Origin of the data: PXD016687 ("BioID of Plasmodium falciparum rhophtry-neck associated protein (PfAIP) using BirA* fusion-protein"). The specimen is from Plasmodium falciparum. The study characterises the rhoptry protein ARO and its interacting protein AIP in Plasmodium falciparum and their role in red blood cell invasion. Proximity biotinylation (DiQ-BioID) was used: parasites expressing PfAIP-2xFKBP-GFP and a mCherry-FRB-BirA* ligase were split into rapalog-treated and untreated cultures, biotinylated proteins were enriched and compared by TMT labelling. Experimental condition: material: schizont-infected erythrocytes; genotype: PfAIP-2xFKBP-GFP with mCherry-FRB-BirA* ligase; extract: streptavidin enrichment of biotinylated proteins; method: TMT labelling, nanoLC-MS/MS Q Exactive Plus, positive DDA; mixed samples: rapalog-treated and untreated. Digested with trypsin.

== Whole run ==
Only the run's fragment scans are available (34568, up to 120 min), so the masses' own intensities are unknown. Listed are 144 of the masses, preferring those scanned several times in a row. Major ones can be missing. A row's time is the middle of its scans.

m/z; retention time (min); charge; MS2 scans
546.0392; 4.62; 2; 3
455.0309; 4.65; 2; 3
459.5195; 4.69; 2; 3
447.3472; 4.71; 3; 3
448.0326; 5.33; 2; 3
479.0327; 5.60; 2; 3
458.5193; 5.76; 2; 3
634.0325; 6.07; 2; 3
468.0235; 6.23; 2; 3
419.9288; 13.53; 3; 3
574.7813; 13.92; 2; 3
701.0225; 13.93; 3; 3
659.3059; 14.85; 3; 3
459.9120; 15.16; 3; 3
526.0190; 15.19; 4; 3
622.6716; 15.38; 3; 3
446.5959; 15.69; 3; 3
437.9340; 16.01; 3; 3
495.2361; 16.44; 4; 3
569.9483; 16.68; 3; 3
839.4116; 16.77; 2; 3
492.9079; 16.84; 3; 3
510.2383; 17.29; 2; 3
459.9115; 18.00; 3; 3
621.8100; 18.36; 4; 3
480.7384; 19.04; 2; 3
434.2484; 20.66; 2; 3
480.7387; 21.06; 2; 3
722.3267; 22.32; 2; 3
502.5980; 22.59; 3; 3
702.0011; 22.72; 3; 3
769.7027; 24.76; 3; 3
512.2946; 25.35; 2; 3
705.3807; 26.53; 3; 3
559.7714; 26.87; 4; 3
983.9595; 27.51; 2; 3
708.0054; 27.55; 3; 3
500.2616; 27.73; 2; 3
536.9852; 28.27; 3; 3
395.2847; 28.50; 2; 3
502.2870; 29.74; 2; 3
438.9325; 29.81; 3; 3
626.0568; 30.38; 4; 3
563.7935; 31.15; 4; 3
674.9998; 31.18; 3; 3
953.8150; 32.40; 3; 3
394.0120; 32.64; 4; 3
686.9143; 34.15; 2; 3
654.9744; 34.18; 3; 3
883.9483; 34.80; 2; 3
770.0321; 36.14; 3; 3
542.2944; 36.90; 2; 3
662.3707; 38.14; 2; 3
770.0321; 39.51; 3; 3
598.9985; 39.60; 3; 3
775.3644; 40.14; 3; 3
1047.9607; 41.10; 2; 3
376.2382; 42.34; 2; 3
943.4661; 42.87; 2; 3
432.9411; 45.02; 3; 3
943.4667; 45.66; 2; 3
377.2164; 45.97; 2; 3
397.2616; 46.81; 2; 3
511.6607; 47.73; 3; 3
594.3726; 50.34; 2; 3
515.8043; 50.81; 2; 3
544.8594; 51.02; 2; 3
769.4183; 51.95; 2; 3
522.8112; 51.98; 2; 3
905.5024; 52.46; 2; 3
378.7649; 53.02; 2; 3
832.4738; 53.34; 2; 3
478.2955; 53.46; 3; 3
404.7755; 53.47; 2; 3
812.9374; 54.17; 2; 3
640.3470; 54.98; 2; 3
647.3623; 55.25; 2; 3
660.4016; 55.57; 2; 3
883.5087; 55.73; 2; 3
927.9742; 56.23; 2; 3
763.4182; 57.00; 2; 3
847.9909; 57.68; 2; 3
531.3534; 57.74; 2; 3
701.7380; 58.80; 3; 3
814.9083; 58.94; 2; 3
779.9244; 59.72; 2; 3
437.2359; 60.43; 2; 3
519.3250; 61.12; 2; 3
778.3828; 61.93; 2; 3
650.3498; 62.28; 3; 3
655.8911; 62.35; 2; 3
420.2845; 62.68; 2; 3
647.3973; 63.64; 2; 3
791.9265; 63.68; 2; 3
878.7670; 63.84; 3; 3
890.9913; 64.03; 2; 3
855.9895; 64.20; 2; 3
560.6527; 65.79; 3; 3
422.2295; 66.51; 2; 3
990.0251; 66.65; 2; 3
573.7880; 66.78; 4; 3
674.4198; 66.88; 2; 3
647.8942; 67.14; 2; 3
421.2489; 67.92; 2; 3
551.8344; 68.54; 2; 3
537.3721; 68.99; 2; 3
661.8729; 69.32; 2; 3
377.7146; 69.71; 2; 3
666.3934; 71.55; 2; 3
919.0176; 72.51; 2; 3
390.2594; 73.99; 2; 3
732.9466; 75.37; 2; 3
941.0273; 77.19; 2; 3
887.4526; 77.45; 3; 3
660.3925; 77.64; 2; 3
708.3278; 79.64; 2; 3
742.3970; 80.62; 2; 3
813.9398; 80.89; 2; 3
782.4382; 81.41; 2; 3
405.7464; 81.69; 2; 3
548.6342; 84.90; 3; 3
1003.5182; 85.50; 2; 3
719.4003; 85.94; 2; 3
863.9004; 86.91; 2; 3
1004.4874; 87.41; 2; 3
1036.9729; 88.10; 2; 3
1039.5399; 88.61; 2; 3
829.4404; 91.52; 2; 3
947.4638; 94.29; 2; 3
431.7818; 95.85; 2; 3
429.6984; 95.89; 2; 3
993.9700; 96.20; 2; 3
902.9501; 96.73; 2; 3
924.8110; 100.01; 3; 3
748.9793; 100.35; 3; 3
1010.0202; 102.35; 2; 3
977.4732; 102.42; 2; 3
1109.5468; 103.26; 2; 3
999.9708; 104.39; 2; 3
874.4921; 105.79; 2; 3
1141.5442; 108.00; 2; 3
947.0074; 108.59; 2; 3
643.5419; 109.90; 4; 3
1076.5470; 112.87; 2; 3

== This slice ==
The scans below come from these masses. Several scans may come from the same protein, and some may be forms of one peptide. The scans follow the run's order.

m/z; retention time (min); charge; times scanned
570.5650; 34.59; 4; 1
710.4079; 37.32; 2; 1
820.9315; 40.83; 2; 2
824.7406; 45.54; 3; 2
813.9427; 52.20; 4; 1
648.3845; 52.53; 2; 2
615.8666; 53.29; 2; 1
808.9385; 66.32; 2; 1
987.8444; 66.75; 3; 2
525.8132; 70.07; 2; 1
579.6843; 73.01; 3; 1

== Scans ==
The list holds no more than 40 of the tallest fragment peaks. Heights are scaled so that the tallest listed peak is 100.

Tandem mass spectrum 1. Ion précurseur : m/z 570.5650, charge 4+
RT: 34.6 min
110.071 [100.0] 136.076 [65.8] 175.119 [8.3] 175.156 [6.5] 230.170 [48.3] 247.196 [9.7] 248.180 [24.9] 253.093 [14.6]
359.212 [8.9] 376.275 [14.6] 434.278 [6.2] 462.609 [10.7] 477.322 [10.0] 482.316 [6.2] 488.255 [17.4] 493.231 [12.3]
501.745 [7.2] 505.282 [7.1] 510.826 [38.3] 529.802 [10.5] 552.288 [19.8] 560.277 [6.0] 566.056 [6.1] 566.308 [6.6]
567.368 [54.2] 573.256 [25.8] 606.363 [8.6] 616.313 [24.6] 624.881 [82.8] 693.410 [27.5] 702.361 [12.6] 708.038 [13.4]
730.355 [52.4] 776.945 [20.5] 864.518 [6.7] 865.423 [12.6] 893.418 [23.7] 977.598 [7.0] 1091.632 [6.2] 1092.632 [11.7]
Possible peptides:
#1 (tmt)-EEQNYHDIGK(tmt)ETK(tmt) as its M+1 isotope (0.99)
Protein: DNA helicase, putative (PF3D7_0818700, C0H4V8)
Fragment ions: H immonium 110.071 | Y immonium 136.076 | whole tag 230.170 | int(HD) 253.093 | b1 359.212 | y1 376.275 | y8+++ 462.609 | y2 477.322 | y4++ 482.316 | b2 488.255 | y5++ 510.826 | prec-NH3++++ 566.056 | prec-NH3++++ isotope 566.308 | y6++ 567.368 | b7++ 573.256 | y3 606.363 | b3 616.313 | y7++ 624.881 | y8++ 693.410 | a4 702.361 | b4 730.355 | a5 865.423 | b5 893.418

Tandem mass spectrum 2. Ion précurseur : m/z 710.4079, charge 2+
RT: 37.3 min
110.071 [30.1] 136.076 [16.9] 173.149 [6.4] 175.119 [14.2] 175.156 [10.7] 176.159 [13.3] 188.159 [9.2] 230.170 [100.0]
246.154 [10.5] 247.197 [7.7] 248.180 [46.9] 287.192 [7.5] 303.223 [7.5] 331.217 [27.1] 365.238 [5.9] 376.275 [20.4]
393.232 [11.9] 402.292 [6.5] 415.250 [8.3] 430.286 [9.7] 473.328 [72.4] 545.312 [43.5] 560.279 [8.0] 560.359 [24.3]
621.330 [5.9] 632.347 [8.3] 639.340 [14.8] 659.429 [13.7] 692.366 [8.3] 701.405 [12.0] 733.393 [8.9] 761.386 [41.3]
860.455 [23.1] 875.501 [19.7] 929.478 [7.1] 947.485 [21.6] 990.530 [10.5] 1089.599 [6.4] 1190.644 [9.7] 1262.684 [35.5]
Possible peptides:
#1 (tmt)-TVN(deam)SEVSPK(tmt) (0.99)
Protein: Early transcribed membrane protein 10.2 (C5HWX6)
Fragment ions: whole tag 230.170 | a1 303.223 | b1 331.217 | y1 376.275 | a2 402.292 | b2 430.286 | y2 473.328 | b3 545.312 | y3 560.359 | b4 632.347 | y4 659.429 | prec-H2O++ 701.405 | a5 733.393 | b5 761.386 | b6 860.455 | y6 875.501 | b7-H2O 929.478 | b7 947.485 | y7 990.530 | y8 1089.599

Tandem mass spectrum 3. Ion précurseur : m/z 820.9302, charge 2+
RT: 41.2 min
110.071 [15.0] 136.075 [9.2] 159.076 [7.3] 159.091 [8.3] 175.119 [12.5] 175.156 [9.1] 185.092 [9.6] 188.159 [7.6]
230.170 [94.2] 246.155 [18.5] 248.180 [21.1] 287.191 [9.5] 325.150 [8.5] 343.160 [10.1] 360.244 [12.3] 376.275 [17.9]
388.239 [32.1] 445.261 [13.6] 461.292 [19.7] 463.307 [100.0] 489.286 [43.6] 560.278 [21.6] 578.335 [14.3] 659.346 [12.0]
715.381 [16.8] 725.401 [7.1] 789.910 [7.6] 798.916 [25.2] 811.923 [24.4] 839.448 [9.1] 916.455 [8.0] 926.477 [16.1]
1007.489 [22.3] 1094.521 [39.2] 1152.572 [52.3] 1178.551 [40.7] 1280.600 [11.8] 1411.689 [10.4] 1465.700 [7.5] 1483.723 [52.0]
Possible peptides:
#1 (tmt)-GTTPESNFDSK(tmt) (0.99)
Protein: Early transcribed membrane protein 10.2 (C5HWX6)
Fragment ions: whole tag 230.170 | b1 287.191 | a2 360.244 | y1 376.275 | b2 388.239 | a3 461.292 | y2 463.307 | b3 489.286 | y3 578.335 | b5 715.381 | y4 725.401 | prec-H2O++ 811.923 | y5 839.448 | b7 916.455 | y6 926.477 | y8 1152.572 | b9 1178.551

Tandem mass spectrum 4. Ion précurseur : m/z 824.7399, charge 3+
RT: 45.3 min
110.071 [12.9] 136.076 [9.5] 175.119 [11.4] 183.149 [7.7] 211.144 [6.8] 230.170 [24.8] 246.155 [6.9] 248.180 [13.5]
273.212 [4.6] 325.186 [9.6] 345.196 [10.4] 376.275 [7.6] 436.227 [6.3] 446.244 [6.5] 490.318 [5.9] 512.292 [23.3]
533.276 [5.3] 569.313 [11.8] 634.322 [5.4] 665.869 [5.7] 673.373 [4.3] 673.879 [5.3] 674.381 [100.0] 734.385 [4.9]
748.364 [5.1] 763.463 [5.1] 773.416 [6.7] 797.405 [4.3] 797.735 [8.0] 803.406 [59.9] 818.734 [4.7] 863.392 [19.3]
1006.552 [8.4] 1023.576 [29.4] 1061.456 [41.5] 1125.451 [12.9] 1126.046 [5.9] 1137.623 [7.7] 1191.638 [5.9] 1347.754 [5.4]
Possible peptides:
#1 (tmt)-DTSTNDM(ox)DPLNPYGSSK(tmt)R (0.99)
Protein: Early transcribed membrane protein 10.2 (C5HWX6)
Fragment ions: Y immonium 136.076 | y1 175.119 | int(PL-CO) 183.149 | int(PL) 211.144 | whole tag 230.170 | int(PLN) 325.186 | b1 345.196 | b2 446.244 | y7++ 512.292 | b3 533.276 | y8++ 569.313 | b4 634.322 | y10-NH3++ 665.869 | y10++ 674.381 | b5 748.364 | y5 763.463 | prec-CH4SO+++ 803.406 | prec-H2O+++ 818.734 | b6 863.392 | y7-NH3 1006.552 | y7 1023.576 | b8-CH4SO 1061.456 | b8 1125.451 | y8 1137.623 | y10 1347.754

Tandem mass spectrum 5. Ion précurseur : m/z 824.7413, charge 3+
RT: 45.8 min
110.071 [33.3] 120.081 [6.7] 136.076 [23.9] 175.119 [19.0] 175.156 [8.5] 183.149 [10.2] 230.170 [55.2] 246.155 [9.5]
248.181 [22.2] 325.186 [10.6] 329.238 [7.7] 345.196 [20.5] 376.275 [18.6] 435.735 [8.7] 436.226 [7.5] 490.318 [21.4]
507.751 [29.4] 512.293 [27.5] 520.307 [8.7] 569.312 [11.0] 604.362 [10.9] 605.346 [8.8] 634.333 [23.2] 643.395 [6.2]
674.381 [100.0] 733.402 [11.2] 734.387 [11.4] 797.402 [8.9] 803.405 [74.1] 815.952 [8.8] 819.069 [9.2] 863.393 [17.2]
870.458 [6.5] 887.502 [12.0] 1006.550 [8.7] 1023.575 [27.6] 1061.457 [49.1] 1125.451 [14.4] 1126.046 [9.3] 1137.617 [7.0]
Same precursor as scan 4. Recurring here: that scan's b6, b8, y1, y7, y7++, y8, y8++ and y10++.
Possible peptides:
#1 (tmt)-DTSTNDM(ox)DPLNPYGSSK(tmt)R (0.90)
Protein: Early transcribed membrane protein 10.2 (C5HWX6)
Fragment ions: Y immonium 136.076 | y1 175.119 | whole tag 230.170 | int(PLN) 325.186 | b1 345.196 | y7++ 512.293 | y8++ 569.312 | y10++ 674.381 | prec-CH4SO+++ 803.405 | prec-NH3+++ 819.069 | b6 863.393 | y7-NH3 1006.550 | y7 1023.575 | b8-CH4SO 1061.457 | b8 1125.451 | y8 1137.617

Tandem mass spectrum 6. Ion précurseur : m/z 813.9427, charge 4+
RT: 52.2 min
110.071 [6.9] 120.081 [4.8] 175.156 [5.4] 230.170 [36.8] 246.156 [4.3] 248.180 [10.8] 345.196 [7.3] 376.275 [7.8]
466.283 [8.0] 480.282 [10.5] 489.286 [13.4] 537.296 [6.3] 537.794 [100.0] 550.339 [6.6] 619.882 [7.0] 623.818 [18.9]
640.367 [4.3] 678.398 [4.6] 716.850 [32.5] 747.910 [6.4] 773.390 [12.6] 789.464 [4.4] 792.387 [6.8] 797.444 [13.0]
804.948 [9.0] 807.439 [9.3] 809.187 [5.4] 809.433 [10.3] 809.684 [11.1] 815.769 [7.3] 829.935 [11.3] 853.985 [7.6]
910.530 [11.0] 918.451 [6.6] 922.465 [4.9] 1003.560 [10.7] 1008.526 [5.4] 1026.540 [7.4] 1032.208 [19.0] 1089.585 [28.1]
Possible peptides:
#1 (tmt)-DEK(tmt)QN(deam)GDADIIVTNK(tmt)DEQSSK(tmt) as its M+1 isotope (0.90)
Protein: RNA helicase (PF3D7_1459000, Q8IKP1)
Fragment ions: whole tag 230.170 | b1 345.196 | y1 376.275 | b4++ 480.282 | b5++ 537.794 | y3 550.339 | b7++ 623.818 | y7++ 640.367 | y4 678.398 | b9++ 716.850 | y9++ 747.910 | b10++ 773.390 | y10++ 797.444 | y5 807.439 | prec-H2O++++ 809.187 | prec-NH3++++ 809.433 | prec-NH3++++ isotope 809.684 | b16+++ 815.769 | b11++ 829.935 | y11++ 853.985 | y12++ 910.530 | y6 922.465 | y14++ 1003.560 | y16++ 1089.585

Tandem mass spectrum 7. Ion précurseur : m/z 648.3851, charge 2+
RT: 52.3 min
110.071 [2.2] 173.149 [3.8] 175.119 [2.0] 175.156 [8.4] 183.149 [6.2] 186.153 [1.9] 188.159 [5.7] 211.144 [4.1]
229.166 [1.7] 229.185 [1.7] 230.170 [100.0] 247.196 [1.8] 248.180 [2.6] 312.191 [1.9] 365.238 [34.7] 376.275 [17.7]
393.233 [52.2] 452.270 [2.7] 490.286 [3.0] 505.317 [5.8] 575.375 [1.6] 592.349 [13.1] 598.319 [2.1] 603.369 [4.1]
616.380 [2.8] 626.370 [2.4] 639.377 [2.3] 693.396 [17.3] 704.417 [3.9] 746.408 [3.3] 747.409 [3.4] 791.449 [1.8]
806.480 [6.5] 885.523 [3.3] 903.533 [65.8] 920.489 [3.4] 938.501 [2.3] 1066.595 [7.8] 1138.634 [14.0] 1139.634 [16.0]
Possible peptides:
#1 (tmt)-YPLTSEK(tmt) (0.95)
Protein: 60S ribosomal protein L23 (PF3D7_1323400, Q8IE82)
Fragment ions: int(PL-CO) 183.149 | int(PL) 211.144 | whole tag 230.170 | int(PLT) 312.191 | a1 365.238 | y1 376.275 | b1 393.233 | y6++ 452.270 | b2 490.286 | y2 505.317 | a3 575.375 | y3 592.349 | b3 603.369 | prec-H2O++ 639.377 | y4 693.396 | b4 704.417 | b5 791.449 | y5 806.480 | y6-H2O 885.523 | y6 903.533 | b6 920.489

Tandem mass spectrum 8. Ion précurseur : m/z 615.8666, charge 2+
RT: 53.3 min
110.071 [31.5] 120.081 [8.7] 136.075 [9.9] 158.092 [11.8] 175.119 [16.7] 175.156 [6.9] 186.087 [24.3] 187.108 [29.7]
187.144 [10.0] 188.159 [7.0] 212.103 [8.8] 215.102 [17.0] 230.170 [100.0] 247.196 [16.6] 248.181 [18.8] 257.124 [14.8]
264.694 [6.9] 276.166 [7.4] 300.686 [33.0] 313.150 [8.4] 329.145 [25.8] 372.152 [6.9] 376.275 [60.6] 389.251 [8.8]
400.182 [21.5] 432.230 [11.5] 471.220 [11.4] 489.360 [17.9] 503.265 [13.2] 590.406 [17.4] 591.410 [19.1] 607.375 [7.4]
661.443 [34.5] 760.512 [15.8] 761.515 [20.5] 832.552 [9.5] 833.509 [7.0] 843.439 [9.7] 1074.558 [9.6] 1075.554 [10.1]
Possible peptides:
#1 DVNAAVATIK(tmt) (0.99)
Protein: Tubulin alpha chain (PF3D7_0903700, Q6ZLZ9)
Fragment ions: a2 187.108 | b2 215.102 | whole tag 230.170 | int(NAA) 257.124 | b3 329.145 | y1 376.275 | b4 400.182 | b5 471.220 | y2 489.360 | y3 590.406 | y4 661.443 | y5 760.512

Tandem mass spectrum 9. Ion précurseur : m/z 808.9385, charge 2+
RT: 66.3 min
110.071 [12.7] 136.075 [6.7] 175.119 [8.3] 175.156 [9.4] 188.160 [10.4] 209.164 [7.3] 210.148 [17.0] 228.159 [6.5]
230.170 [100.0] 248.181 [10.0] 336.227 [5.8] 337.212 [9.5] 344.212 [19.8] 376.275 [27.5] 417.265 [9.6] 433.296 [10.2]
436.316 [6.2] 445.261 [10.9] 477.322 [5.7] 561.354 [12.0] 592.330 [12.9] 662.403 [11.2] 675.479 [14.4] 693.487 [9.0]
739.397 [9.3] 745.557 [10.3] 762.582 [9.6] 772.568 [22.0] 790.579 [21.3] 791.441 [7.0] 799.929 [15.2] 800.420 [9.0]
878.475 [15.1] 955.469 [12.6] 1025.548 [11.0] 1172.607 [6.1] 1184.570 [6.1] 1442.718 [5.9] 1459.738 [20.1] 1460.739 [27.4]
Possible peptides:
#1 (tmt)-NTFFSETGAGK(tmt) (0.99)
Protein: Tubulin alpha chain (PF3D7_0903700, Q6ZLZ9)
Fragment ions: whole tag 230.170 | b1 344.212 | y1 376.275 | a2 417.265 | y2 433.296 | b2 445.261 | y4 561.354 | b3 592.330 | y5 662.403 | b4 739.397 | y6 791.441 | prec-H2O++ 799.929 | prec-NH3++ 800.420 | y7 878.475 | b6 955.469 | y8 1025.548 | y9 1172.607 | b9 1184.570

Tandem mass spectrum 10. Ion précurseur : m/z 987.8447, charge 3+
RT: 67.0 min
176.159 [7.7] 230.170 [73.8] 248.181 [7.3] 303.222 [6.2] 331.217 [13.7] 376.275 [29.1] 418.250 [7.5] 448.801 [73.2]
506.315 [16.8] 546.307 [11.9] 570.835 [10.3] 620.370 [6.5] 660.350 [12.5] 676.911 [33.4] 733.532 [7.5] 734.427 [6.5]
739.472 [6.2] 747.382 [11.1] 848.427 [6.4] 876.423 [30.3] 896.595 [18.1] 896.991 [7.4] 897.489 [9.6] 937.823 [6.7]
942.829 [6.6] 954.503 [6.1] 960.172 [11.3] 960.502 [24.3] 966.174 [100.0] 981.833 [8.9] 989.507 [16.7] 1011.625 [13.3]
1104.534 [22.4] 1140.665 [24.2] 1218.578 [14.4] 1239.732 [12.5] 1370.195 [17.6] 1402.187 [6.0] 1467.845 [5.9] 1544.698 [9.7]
Possible peptides:
#1 (tmt)-TSQNSELN(deam)NM(ox)QDLVEDYK(tmt)K(tmt) as its M+1 isotope (0.90)
Protein: Keratin, type II cytoskeletal 2 epidermal (KRT2, P35908, Homo sapiens) (or a close relative), a common contaminant
Fragment ions: whole tag 230.170 | a1 303.222 | b1 331.217 | y1 376.275 | b2 418.250 | y3++ 448.801 | y4++ 506.315 | b3 546.307 | y5++ 570.835 | y6++ 620.370 | b4 660.350 | y7++ 676.911 | y2 733.532 | y8++ 734.427 | b5 747.382 | a6 848.427 | b6 876.423 | y3 896.595 | prec-CH4SO+++ 966.174 | prec-NH3+++ 981.833 | b7 989.507 | y4 1011.625 | b8 1104.534 | y5 1140.665 | b9 1218.578 | y6 1239.732 | y8 1467.845 | b12-CH4SO 1544.698

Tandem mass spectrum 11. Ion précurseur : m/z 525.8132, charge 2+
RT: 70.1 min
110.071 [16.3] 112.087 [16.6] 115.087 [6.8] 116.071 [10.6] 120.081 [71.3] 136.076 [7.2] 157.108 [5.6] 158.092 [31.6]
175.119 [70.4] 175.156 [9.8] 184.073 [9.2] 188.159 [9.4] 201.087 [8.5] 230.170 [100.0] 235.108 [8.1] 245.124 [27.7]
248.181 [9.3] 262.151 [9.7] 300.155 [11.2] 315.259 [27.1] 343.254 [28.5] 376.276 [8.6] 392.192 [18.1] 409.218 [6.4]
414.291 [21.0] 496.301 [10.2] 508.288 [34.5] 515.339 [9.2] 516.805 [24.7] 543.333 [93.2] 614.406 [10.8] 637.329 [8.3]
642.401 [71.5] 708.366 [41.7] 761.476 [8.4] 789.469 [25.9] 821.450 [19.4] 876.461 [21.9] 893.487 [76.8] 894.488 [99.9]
Possible peptides:
#1 (tmt)-IAEVFSR (0.99)
Protein: Tubulin alpha chain (PF3D7_0903700, Q6ZLZ9)
Fragment ions: R-NH3 immonium 112.087 | F immonium 120.081 | y1-H2O 157.108 | y1-NH3 158.092 | y1 175.119 | int(AE) 201.087 | whole tag 230.170 | int(FS) 235.108 | y2-NH3 245.124 | y2 262.151 | int(AEV) 300.155 | a1 315.259 | b1 343.254 | y3-NH3 392.192 | y3 409.218 | b2 414.291 | y4 508.288 | a3 515.339 | prec-H2O++ 516.805 | b3 543.333 | a4 614.406 | y5 637.329 | b4 642.401 | y6 708.366 | a5 761.476 | b5 789.469

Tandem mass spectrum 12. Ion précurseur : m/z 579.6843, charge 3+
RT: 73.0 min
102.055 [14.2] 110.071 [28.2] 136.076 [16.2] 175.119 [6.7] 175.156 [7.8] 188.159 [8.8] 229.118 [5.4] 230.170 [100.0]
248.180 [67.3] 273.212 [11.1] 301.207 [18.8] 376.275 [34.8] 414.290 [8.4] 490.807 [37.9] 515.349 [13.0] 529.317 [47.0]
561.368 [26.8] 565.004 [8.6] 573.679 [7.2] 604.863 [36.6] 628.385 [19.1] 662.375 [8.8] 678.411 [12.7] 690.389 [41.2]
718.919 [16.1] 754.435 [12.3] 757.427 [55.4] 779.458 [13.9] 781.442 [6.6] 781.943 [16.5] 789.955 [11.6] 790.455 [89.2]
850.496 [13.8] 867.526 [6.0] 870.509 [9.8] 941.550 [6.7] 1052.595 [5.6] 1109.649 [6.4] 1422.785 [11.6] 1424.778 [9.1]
Possible peptides:
#1 (tmt)-ALDVEIATYRK(tmt) (0.99)
Protein: Keratin, type II cytoskeletal 2 epidermal (KRT2, P35908, Homo sapiens) (or a close relative), a common contaminant
Fragment ions: E immonium 102.055 | Y immonium 136.076 | int(LD) 229.118 | whole tag 230.170 | a1 273.212 | b1 301.207 | y1 376.275 | b2 414.290 | y6++ 490.807 | y2-NH3 515.349 | b3 529.317 | prec-H2O+++ 573.679 | y8++ 604.863 | b4 628.385 | y9++ 662.375 | y3-NH3 678.411 | y10++ 718.919 | b5 757.427 | y4-NH3 779.458 | y5-NH3 850.496 | y5 867.526 | b6 870.509 | b7 941.550 | y7 1109.649

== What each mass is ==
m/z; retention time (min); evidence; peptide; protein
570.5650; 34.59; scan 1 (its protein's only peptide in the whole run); (tmt)-EEQNYHDIGK(tmt)ETK(tmt) as its M+1 isotope; DNA helicase, putative (C0H4V8) (rests on one peptide)
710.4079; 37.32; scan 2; (tmt)-TVN(deam)SEVSPK(tmt); Early transcribed membrane protein 10.2 (C5HWX6)
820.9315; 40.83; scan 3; (tmt)-GTTPESNFDSK(tmt); Early transcribed membrane protein 10.2 (C5HWX6)
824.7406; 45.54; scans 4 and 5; (tmt)-DTSTNDM(ox)DPLNPYGSSK(tmt)R; Early transcribed membrane protein 10.2 (C5HWX6)
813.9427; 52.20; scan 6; (tmt)-DEK(tmt)QN(deam)GDADIIVTNK(tmt)DEQSSK(tmt) as its M+1 isotope; RNA helicase (Q8IKP1)
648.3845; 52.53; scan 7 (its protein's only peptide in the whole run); (tmt)-YPLTSEK(tmt); 60S ribosomal protein L23 (Q8IE82) (rests on one peptide)
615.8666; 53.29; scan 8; DVNAAVATIK(tmt); Tubulin alpha chain (Q6ZLZ9)
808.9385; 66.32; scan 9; (tmt)-NTFFSETGAGK(tmt); Tubulin alpha chain (Q6ZLZ9)
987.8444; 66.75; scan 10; (tmt)-TSQNSELN(deam)NM(ox)QDLVEDYK(tmt)K(tmt) as its M+1 isotope; KRT2 of Homo sapiens (or a close relative), a contaminant
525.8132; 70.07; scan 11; (tmt)-IAEVFSR; Tubulin alpha chain (Q6ZLZ9)
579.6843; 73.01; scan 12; (tmt)-ALDVEIATYRK(tmt); KRT2 of Homo sapiens (or a close relative), a contaminant

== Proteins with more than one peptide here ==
- Scans 2, 3, 4 and 5: 3 peptides of Early transcribed membrane protein 10.2 (C5HWX6). These scans cover residues 114-122, 216-233 and 246-256 of its 330 residues.
- Scans 8, 9 and 11: 3 peptides of Tubulin alpha chain (PF3D7_0903700, Q6ZLZ9). These scans cover residues 50-60, 327-336 and 384-390 of its 453 residues.
- Scans 10 and 12: 2 peptides of Keratin, type II cytoskeletal 2 epidermal (KRT2, P35908, Homo sapiens), a common contaminant. These scans cover residues 248-266 and 472-482 of its 639 residues.